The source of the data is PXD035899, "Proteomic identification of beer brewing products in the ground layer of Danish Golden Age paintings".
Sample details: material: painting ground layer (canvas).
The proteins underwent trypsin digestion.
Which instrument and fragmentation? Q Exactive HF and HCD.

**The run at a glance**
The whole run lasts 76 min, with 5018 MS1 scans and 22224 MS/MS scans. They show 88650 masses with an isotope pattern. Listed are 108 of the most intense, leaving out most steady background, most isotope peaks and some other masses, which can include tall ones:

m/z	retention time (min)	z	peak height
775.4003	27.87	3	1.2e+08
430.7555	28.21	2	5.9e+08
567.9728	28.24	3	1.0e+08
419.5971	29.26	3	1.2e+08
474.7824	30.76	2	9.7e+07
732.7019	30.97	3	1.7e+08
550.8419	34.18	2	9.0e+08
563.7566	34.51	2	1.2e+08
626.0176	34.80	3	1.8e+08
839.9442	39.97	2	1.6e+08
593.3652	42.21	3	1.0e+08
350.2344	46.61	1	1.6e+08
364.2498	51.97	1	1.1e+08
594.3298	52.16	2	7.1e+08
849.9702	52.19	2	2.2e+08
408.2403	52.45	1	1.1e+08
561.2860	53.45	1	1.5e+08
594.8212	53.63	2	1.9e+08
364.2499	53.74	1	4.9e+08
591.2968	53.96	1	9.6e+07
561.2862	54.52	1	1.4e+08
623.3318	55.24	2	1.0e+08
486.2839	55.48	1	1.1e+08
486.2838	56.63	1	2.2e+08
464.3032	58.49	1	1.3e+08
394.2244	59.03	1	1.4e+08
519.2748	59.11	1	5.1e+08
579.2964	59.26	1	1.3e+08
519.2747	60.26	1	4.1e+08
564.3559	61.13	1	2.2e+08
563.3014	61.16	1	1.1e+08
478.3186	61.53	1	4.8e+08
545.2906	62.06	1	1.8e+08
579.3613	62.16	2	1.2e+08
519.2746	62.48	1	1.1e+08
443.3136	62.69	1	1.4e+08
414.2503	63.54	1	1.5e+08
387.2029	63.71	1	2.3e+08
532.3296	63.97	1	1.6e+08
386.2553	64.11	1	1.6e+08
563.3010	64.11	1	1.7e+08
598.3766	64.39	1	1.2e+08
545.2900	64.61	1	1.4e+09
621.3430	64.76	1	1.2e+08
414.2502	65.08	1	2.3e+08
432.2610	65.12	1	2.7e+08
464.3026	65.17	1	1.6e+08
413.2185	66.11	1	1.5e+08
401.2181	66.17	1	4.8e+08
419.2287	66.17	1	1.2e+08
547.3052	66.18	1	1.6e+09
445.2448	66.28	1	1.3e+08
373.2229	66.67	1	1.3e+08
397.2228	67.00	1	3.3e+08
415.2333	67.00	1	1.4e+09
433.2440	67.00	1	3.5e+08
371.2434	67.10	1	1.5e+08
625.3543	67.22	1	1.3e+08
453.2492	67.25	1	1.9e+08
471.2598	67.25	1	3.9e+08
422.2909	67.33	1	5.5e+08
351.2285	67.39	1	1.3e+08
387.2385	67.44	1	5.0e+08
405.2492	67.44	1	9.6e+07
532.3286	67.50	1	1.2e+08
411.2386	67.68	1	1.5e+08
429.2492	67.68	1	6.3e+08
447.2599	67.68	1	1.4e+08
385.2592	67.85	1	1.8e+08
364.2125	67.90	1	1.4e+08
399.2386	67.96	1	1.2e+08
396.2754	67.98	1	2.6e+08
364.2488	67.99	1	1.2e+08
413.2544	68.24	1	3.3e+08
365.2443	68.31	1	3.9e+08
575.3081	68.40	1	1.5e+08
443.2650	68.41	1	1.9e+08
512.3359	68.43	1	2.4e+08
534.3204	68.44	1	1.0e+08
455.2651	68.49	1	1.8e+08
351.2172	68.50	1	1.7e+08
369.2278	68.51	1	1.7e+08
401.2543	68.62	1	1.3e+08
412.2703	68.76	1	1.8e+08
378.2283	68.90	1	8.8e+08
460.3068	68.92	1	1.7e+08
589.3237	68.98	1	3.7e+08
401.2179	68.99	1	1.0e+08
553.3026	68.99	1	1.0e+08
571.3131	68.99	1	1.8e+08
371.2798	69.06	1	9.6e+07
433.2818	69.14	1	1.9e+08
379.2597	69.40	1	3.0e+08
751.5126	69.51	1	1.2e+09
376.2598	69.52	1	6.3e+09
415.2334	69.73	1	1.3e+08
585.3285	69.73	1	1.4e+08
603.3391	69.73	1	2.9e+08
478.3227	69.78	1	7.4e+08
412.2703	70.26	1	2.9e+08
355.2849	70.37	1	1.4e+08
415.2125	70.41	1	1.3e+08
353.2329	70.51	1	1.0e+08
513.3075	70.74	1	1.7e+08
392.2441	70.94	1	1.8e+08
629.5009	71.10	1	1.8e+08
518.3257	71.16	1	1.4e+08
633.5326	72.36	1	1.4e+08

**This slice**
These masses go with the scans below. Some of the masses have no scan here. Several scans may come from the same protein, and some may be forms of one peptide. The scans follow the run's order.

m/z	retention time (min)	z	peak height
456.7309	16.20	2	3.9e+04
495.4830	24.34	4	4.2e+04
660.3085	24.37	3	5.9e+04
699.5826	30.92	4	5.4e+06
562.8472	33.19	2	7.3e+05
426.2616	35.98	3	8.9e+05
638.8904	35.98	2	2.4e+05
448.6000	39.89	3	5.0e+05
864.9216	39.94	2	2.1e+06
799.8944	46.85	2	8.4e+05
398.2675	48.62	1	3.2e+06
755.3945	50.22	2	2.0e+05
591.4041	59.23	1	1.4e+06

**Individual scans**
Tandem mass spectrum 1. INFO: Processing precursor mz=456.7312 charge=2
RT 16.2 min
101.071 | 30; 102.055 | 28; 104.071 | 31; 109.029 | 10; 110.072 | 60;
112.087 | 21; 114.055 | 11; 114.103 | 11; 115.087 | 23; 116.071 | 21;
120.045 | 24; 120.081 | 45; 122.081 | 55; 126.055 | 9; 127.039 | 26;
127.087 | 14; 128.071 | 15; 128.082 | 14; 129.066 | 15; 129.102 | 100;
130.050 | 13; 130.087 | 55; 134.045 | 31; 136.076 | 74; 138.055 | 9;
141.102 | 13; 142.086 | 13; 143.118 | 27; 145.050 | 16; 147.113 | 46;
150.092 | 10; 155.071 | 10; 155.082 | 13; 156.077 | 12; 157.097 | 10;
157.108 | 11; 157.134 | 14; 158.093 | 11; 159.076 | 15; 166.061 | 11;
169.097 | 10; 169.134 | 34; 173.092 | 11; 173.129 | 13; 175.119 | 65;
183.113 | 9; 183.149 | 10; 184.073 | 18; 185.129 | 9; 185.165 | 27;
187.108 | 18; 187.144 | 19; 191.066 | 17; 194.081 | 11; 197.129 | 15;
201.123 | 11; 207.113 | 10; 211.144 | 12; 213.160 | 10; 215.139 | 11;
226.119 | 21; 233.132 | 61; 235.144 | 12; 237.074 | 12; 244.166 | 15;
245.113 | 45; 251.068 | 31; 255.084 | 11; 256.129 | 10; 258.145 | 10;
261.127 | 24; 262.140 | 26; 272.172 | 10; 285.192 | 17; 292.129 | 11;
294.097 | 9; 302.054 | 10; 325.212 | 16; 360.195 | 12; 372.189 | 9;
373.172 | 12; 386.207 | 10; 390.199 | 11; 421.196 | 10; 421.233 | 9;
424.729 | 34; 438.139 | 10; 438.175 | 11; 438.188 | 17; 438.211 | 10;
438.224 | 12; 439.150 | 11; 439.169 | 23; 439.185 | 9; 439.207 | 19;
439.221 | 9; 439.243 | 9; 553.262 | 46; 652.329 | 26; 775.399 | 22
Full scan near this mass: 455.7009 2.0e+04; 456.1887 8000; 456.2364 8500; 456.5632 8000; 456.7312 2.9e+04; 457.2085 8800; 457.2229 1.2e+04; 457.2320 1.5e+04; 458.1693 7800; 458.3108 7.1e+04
Interpretation: M(+15.99)LVYQDK
Est. probability: 0.98
Other candidates: -
From: Translationally-controlled tumor protein homolog (TCTP, Q8LRM8, Triticum aestivum)
Fragment matches: 129.102 (y1-H2O); 136.076 (immonium Y); 233.132 (a2); 130.087 (y1-NH3); 553.262 (y4); 147.113 (y1); 245.113 (y2-NH3); 424.729 (p-CH4SO++); 101.071 (immonium Q); 262.140 (y2); 652.329 (y5); 261.127 (b2); 197.129 (b2-CH4SO); 373.172 (y3-NH3); 360.195 (b3); 390.199 (y3); 372.189 (y3-H2O)

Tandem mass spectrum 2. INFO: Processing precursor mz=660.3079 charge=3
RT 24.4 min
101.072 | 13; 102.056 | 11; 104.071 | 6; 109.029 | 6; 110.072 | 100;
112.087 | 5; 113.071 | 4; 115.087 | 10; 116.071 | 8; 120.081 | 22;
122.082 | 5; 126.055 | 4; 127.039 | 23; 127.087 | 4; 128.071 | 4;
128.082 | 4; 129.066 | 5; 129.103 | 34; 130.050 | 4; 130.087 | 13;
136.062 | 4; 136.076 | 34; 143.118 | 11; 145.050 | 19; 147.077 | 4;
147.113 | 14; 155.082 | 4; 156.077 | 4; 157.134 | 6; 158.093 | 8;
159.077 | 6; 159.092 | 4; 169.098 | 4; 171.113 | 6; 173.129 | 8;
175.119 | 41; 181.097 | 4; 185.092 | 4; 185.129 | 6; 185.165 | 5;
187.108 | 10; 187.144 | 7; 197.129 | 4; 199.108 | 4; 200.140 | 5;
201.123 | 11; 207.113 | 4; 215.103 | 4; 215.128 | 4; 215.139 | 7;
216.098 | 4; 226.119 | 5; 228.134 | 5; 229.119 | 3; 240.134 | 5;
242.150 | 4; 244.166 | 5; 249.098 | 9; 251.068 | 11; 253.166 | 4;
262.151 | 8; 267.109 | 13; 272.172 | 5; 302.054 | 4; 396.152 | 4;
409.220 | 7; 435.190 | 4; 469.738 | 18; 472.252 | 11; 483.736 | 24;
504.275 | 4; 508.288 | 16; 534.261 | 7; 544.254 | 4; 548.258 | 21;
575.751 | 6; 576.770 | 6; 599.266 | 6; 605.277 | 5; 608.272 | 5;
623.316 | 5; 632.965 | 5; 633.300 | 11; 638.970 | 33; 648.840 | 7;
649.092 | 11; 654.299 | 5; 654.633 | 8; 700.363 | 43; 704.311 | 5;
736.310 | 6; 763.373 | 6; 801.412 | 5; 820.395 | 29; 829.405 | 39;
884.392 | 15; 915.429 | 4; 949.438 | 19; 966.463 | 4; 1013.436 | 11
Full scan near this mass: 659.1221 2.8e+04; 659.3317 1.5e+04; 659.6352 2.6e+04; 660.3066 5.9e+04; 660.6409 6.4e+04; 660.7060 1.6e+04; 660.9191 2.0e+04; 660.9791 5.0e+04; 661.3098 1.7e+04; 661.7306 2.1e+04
Interpretation: IRSDIDEHEGGM(+15.99)DVFSR
Est. probability: 0.99
Other candidates: -
From: 1,4-alpha-glucan branching enzyme (CAMPLR22A2D_LOCUS3104, A0A7H4LIQ4, Triticum aestivum)
Fragment matches: 110.072 (immonium H); 700.363 (b6); 175.119 (y1); 829.405 (b7); 638.970 (p-CH4SO+++); 820.395 (y8-CH4SO); 483.736 (b8++); 120.081 (immonium F); 548.258 (b9++); 949.438 (b8-NH3); 508.288 (y4); 884.392 (y8); 267.109 (internal EH); 472.252 (b4); 201.123 (internal DI-CO); 102.056 (immonium E); 1013.436 (y9); 187.108 (internal DV-CO); 249.098 (internal EH-H2O); 654.633 (p-NH3+++); 262.151 (y2); 158.093 (y1-NH3); 409.220 (y3); 576.770 (b10++); 736.310 (b13++); 575.751 (y10++); 763.373 (y7-CH4SO); 654.299 (p-H2O+++); 623.316 (y5); 801.412 (a7); 112.087 (immonium R-NH3); 605.277 (b11++); 966.463 (b8); 253.166 (b2-NH3); 396.152 (internal EHE); 215.103 (internal DV); 127.087 (b2-NH3++); 229.119 (internal DI)

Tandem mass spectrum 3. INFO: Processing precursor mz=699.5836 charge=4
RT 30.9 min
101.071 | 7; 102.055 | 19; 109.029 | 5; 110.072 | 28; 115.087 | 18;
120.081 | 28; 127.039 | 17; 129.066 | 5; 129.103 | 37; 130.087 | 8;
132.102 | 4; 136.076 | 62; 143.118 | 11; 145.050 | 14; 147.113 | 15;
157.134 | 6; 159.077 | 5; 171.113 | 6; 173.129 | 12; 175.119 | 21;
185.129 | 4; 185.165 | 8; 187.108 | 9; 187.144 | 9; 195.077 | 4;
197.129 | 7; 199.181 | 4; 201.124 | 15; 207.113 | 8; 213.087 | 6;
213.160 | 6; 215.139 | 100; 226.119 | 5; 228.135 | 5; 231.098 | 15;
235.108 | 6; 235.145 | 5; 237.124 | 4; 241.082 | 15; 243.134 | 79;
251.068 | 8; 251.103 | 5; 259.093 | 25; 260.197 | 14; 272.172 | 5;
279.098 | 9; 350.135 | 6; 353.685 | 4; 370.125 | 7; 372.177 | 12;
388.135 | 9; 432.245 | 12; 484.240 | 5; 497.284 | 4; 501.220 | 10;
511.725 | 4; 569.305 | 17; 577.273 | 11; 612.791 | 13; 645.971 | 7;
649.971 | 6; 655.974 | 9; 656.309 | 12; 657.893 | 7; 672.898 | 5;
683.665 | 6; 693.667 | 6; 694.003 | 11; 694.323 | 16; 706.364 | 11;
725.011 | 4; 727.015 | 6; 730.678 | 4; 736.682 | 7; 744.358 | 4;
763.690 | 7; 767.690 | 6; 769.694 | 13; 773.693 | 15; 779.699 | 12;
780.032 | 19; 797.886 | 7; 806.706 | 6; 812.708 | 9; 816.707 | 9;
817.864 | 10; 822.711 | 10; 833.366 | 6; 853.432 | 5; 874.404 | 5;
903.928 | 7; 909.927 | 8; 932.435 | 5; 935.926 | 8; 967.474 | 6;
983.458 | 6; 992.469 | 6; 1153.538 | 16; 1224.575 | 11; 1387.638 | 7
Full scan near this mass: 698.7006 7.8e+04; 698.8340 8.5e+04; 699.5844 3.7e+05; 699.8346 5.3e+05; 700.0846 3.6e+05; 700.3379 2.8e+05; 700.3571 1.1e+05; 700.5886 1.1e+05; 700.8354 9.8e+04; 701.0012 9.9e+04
Interpretation: no peptide assigned

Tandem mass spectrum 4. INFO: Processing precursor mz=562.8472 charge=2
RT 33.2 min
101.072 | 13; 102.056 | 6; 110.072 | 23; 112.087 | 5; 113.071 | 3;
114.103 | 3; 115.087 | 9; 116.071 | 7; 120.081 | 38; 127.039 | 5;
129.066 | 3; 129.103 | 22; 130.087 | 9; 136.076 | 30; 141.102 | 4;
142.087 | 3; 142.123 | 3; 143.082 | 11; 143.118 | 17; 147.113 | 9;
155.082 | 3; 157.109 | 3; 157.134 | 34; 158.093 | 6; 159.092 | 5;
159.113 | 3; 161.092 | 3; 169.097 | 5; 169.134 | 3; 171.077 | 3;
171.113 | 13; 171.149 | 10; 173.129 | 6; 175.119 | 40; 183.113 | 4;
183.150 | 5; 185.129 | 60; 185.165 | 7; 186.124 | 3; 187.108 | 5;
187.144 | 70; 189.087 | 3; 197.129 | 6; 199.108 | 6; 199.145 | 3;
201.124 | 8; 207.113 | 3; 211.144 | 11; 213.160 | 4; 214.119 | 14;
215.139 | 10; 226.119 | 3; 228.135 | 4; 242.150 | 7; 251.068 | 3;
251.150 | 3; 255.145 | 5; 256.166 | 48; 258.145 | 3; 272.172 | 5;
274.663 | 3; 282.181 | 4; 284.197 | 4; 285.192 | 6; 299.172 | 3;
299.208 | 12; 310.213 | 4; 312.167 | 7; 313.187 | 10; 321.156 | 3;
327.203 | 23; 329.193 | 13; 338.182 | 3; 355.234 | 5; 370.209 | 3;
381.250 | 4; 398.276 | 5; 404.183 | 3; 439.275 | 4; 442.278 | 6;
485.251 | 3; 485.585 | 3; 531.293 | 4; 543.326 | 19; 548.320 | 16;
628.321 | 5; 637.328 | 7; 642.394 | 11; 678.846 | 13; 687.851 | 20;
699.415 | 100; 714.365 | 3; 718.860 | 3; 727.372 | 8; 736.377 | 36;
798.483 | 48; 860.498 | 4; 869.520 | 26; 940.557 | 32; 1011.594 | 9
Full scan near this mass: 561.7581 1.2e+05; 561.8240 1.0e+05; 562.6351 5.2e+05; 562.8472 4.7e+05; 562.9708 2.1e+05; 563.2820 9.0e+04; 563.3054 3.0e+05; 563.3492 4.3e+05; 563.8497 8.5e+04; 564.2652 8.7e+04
Interpretation: LAAAVGVTLGPR
Est. probability: 0.99
Other candidates: -
From: RuBisCO large subunit-binding protein subunit alpha, chloroplastic (CFC21_081117, A0A9R1L3L2, Triticum aestivum)
Fragment matches: 699.415 (y7); 187.144 (internal TL-CO); 185.129 (b2); 798.483 (y8); 256.166 (b3); 175.119 (y1); 157.134 (a2); 940.557 (y10); 869.520 (y9); 327.203 (b4); 543.326 (y5); 143.118 (internal AV-CO); 214.119 (internal AAA); 171.113 (internal AV); 329.193 (y3); 299.208 (a4); 642.394 (y6); 143.082 (internal AA); 215.139 (internal TL); 313.187 (y6-NH3++); 115.087 (internal AA-CO); 1011.594 (y11); 201.124 (internal VT); 312.167 (y3-NH3); 242.150 (internal AAV); 158.093 (y1-NH3); 197.129 (internal TL-H2O); 173.129 (internal VT-CO); 442.278 (y4); 255.145 (y2-NH3); 112.087 (immonium R-NH3); 272.172 (y2); 228.135 (internal AVG); 183.113 (internal VT-H2O); 299.172 (internal AAVG); 157.109 (y1-H2O); 258.145 (internal GVT); 155.082 (internal GP)

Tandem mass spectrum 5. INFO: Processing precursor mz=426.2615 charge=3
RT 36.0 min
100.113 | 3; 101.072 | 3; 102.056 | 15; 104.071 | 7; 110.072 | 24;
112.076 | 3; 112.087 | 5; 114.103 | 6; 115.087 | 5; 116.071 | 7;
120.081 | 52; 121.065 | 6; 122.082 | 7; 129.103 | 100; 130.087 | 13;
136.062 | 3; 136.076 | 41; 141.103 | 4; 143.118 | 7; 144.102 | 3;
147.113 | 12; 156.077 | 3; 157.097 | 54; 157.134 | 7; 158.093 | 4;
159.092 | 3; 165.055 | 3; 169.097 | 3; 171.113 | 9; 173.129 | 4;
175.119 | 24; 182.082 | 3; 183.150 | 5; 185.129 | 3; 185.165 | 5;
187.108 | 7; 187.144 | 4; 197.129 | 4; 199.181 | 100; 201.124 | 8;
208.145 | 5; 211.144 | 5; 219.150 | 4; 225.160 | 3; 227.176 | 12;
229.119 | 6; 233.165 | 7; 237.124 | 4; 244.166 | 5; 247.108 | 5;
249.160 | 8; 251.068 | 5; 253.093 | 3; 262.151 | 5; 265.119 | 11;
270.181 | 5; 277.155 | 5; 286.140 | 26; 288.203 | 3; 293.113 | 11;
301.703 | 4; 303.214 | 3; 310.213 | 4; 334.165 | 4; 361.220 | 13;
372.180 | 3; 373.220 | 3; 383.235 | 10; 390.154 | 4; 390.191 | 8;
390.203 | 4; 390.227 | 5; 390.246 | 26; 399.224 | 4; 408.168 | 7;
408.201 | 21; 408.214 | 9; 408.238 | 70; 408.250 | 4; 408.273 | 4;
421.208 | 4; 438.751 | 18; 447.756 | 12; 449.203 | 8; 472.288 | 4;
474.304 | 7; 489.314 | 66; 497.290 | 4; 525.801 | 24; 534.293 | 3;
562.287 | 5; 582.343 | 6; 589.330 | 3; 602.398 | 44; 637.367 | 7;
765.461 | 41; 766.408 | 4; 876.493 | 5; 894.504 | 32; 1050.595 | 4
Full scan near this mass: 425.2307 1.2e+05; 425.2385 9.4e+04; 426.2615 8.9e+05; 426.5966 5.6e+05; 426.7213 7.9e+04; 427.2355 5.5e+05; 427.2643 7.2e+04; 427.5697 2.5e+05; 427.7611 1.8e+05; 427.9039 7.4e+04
Interpretation: LIGVEYIVSRK
Est. probability: 0.99
Other candidates: -
From: Uncharacterized protein (LOC123065603, A0A9R1JUY2, Triticum aestivum)
Fragment matches: 129.103 (y1-H2O); 199.181 (a2); 489.314 (y4); 602.398 (y5); 136.076 (immonium Y); 765.461 (y6); 894.504 (y7); 390.246 (y3); 286.140 (internal GVE); 525.801 (y9++); 438.751 (y7-H2O++); 102.056 (immonium E); 130.087 (y1-NH3); 227.176 (b2); 447.756 (y7++); 147.113 (y1); 383.235 (y6++); 449.203 (internal GVEY); 582.343 (y10++); 270.181 (internal IGV); 112.087 (immonium R-NH3); 876.493 (y7-H2O); 497.290 (y8++); 301.703 (y5++); 399.224 (internal IGVE); 1050.595 (y9); 472.288 (y4-NH3); 303.214 (y2); 373.220 (y3-NH3)

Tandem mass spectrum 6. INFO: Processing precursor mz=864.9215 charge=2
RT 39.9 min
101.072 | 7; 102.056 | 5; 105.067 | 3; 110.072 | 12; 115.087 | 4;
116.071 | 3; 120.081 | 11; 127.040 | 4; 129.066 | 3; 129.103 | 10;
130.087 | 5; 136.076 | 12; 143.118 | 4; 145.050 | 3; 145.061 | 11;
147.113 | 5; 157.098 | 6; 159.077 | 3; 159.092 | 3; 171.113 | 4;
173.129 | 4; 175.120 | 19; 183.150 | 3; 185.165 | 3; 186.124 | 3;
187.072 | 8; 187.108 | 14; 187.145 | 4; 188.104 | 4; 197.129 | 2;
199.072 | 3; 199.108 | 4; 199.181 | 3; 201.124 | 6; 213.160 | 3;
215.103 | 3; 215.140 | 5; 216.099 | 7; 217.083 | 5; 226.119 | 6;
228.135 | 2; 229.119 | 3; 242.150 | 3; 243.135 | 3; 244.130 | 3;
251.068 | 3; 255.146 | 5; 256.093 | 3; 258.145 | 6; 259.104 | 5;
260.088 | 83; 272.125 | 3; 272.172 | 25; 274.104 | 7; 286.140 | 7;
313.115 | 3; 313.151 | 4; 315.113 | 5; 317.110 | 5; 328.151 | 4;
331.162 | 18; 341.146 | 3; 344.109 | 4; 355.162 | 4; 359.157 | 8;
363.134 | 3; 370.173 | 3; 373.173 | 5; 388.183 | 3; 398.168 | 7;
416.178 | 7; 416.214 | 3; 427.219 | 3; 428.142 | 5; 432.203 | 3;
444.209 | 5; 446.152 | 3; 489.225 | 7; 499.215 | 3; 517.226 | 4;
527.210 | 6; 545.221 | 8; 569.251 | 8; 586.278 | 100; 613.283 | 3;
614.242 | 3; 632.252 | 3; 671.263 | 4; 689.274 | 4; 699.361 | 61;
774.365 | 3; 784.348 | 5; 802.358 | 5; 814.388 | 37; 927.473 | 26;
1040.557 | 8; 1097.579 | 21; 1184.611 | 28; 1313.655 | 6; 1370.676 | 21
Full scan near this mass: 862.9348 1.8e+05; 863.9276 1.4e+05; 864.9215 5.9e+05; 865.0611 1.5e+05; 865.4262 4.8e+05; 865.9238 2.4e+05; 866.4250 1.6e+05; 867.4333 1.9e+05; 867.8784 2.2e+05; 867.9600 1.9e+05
Interpretation: no peptide assigned

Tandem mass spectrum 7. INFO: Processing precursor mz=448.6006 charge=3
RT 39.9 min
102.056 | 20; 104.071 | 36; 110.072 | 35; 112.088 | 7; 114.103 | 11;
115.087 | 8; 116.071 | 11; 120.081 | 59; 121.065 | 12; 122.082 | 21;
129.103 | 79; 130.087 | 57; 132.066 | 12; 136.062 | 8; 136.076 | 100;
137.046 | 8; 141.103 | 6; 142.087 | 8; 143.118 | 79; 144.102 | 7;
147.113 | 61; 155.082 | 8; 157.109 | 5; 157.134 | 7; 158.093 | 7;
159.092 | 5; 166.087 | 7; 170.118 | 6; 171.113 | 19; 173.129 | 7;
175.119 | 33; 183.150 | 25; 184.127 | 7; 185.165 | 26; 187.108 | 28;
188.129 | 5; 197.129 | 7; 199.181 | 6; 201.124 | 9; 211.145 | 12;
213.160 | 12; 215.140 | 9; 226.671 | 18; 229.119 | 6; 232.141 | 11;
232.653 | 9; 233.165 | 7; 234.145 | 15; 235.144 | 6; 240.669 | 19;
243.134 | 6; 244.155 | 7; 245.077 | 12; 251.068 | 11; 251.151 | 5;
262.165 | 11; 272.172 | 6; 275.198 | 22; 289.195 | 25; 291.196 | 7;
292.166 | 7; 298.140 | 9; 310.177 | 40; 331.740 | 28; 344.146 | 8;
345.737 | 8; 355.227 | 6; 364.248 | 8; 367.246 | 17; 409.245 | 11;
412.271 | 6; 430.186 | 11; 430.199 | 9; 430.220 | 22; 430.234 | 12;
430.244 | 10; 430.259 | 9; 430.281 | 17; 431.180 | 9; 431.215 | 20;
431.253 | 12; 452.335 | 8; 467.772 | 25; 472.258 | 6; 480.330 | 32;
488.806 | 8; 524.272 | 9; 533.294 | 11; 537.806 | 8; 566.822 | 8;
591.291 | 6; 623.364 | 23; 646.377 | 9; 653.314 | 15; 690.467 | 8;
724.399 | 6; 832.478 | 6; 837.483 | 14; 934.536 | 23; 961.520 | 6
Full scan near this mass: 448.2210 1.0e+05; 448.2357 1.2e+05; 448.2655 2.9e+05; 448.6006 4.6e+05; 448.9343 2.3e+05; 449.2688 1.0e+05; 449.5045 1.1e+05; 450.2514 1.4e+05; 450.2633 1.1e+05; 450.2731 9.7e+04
Interpretation: GIVLEK(+58.01)LGIESK
Est. probability: 0.75
Other candidates: -
From: Small ribosomal subunit protein uS12A (RPS23A, P0CX29, Saccharomyces cerevisiae), if the peptide is right
Fragment matches: 143.118 (a2); 129.103 (y1-H2O); 147.113 (y1); 130.087 (y1-NH3); 102.056 (immonium E); 171.113 (b2); 234.145 (y2); 533.294 (y5); 646.377 (y6); 537.806 (y9++); 832.478 (y7); 472.258 (y8-H2O++); 961.520 (y8)

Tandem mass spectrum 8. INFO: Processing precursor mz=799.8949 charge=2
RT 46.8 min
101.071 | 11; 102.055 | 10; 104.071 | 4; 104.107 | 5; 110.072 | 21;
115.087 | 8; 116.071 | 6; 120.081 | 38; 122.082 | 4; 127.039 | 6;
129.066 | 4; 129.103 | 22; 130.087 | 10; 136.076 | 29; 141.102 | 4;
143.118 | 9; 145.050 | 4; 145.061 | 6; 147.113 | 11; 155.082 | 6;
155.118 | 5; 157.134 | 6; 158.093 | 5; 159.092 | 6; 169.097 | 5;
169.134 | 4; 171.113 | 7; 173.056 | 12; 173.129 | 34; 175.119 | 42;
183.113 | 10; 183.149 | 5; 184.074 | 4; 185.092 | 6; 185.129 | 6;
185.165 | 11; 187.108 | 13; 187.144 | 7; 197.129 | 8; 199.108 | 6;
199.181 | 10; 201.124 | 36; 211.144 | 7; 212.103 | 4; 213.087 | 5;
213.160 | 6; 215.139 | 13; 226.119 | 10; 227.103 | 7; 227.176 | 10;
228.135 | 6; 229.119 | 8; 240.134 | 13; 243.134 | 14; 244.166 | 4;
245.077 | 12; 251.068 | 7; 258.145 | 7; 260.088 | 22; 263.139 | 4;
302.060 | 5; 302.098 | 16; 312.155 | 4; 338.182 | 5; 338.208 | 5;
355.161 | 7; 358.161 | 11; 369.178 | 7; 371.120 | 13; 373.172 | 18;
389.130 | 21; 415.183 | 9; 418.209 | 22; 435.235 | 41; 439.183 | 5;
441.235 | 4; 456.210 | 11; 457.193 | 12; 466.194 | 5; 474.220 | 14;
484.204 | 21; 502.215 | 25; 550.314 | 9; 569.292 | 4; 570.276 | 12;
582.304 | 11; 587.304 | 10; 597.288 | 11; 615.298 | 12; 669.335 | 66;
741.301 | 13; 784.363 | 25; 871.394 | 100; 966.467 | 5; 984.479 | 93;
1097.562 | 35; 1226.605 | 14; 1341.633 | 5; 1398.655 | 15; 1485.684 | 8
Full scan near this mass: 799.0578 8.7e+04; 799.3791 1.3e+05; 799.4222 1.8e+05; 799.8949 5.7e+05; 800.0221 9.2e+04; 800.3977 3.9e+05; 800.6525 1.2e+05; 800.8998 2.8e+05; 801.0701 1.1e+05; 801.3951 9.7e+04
Interpretation: LSGDELLSDSFPYR
Est. probability: 0.99
Other candidates: -
From: Translationally-controlled tumor protein homolog (TCTP, Q8LRM8, Triticum aestivum)
Fragment matches: 871.394 (y7); 984.479 (y8); 669.335 (y5); 175.119 (y1); 435.235 (y3); 120.081 (immonium F); 201.124 (b2); 1097.562 (y9); 173.129 (a2); 136.076 (immonium Y); 502.215 (b5); 784.363 (y6); 260.088 (internal SGD); 418.209 (y3-NH3); 484.204 (b5-H2O); 389.130 (internal SGDE); 373.172 (b4); 302.098 (internal GDE); 1398.655 (y12); 1226.605 (y10); 243.134 (internal EL); 474.220 (a5); 215.139 (internal EL-CO); 240.134 (b3-H2O); 245.077 (internal DE); 173.056 (internal GD); 615.298 (b6); 582.304 (y4); 597.288 (b6-H2O); 358.161 (internal DEL); 183.113 (b2-H2O); 199.181 (internal LL-CO); 587.304 (a6); 102.055 (immonium E); 227.176 (internal LL); 415.183 (internal GDEL); 1485.684 (y13); 355.161 (b4-H2O); 258.145 (b3); 145.061 (internal SG); 338.182 (y2); 966.467 (y8-H2O); 158.093 (y1-NH3); 1341.633 (y11)

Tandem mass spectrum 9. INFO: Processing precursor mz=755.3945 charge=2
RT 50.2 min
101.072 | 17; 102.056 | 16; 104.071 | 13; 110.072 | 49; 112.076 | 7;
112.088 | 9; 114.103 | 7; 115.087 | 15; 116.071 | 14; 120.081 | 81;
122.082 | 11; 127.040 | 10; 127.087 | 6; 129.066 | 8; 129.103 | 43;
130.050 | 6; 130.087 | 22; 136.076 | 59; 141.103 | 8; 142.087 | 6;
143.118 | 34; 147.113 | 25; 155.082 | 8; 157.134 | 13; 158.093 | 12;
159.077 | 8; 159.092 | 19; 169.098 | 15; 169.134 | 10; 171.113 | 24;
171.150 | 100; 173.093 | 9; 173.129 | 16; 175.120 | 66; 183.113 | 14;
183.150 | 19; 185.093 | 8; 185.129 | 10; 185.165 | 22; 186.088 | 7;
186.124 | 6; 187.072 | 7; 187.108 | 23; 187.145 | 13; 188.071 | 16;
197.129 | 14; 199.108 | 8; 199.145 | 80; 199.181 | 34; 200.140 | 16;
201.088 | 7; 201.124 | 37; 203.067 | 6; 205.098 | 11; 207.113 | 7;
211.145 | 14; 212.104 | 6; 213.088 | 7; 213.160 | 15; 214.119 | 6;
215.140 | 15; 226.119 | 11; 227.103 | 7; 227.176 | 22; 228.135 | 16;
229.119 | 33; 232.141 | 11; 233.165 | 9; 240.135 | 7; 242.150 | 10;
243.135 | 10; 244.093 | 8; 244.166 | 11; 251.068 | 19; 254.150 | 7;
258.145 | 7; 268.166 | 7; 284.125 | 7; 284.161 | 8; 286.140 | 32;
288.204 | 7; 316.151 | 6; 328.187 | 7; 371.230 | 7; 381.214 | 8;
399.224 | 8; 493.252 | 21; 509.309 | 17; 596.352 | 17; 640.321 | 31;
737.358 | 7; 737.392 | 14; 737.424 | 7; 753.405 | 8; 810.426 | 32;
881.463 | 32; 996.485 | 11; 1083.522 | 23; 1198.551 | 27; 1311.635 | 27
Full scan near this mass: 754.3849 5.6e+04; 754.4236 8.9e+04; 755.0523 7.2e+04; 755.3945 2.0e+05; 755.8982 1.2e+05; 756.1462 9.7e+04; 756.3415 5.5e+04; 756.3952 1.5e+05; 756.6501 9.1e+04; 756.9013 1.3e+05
Interpretation: VVLDSDAGLFGGFGR
Est. probability: 0.99
Other candidates: -
From: 1,4-alpha-glucan branching enzyme (CAMPLR22A2D_LOCUS3104, A0A7H4LIQ4, Triticum aestivum)
Fragment matches: 171.150 (a2); 120.081 (immonium F); 199.145 (b2); 175.120 (y1); 810.426 (y8); 881.463 (y9); 640.321 (y6); 1198.551 (y12); 1311.635 (y13); 1083.522 (y11); 493.252 (y5); 158.093 (y1-NH3); 232.141 (y2); 996.485 (y10); 242.150 (internal AGL); 112.088 (immonium R-NH3); 244.093 (internal DAG); 753.405 (y7); 328.187 (internal VLD); 316.151 (internal LDS)

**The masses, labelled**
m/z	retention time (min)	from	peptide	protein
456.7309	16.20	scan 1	M(+15.99)LVYQDK	TCTP
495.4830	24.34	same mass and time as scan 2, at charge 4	IRSDIDEHEGGM(+15.99)DVFSR	1,4-alpha-glucan branching enzyme (A0A7H4LIQ4)
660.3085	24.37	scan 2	IRSDIDEHEGGM(+15.99)DVFSR	1,4-alpha-glucan branching enzyme (A0A7H4LIQ4)
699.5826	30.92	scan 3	unknown	-
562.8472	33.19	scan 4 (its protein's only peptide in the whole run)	LAAAVGVTLGPR	RuBisCO large subunit-binding protein subunit alpha, chloroplastic (A0A9R1L3L2) (rests on one peptide)
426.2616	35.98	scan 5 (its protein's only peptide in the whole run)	LIGVEYIVSRK	Uncharacterized protein (A0A9R1JUY2) (rests on one peptide)
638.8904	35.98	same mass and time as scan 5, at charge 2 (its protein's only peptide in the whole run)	LIGVEYIVSRK	Uncharacterized protein (A0A9R1JUY2) (rests on one peptide)
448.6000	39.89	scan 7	GIVLEK(+58.01)LGIESK (uncertain)	RPS23A, if the peptide is right
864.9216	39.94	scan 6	unknown	-
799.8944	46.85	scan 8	LSGDELLSDSFPYR	TCTP
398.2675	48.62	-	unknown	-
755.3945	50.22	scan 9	VVLDSDAGLFGGFGR	1,4-alpha-glucan branching enzyme (A0A7H4LIQ4)
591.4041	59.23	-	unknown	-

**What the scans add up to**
- Scans 1 and 8: 2 peptides of Translationally-controlled tumor protein homolog (TCTP, Q8LRM8, Triticum aestivum). These scans cover residues 1-21 of its 168 residues.
- Scans 2 and 9: 2 peptides of 1,4-alpha-glucan branching enzyme (CAMPLR22A2D_LOCUS3104, A0A7H4LIQ4, Triticum aestivum). These scans cover residues 186-202 and 789-803 of its 840 residues.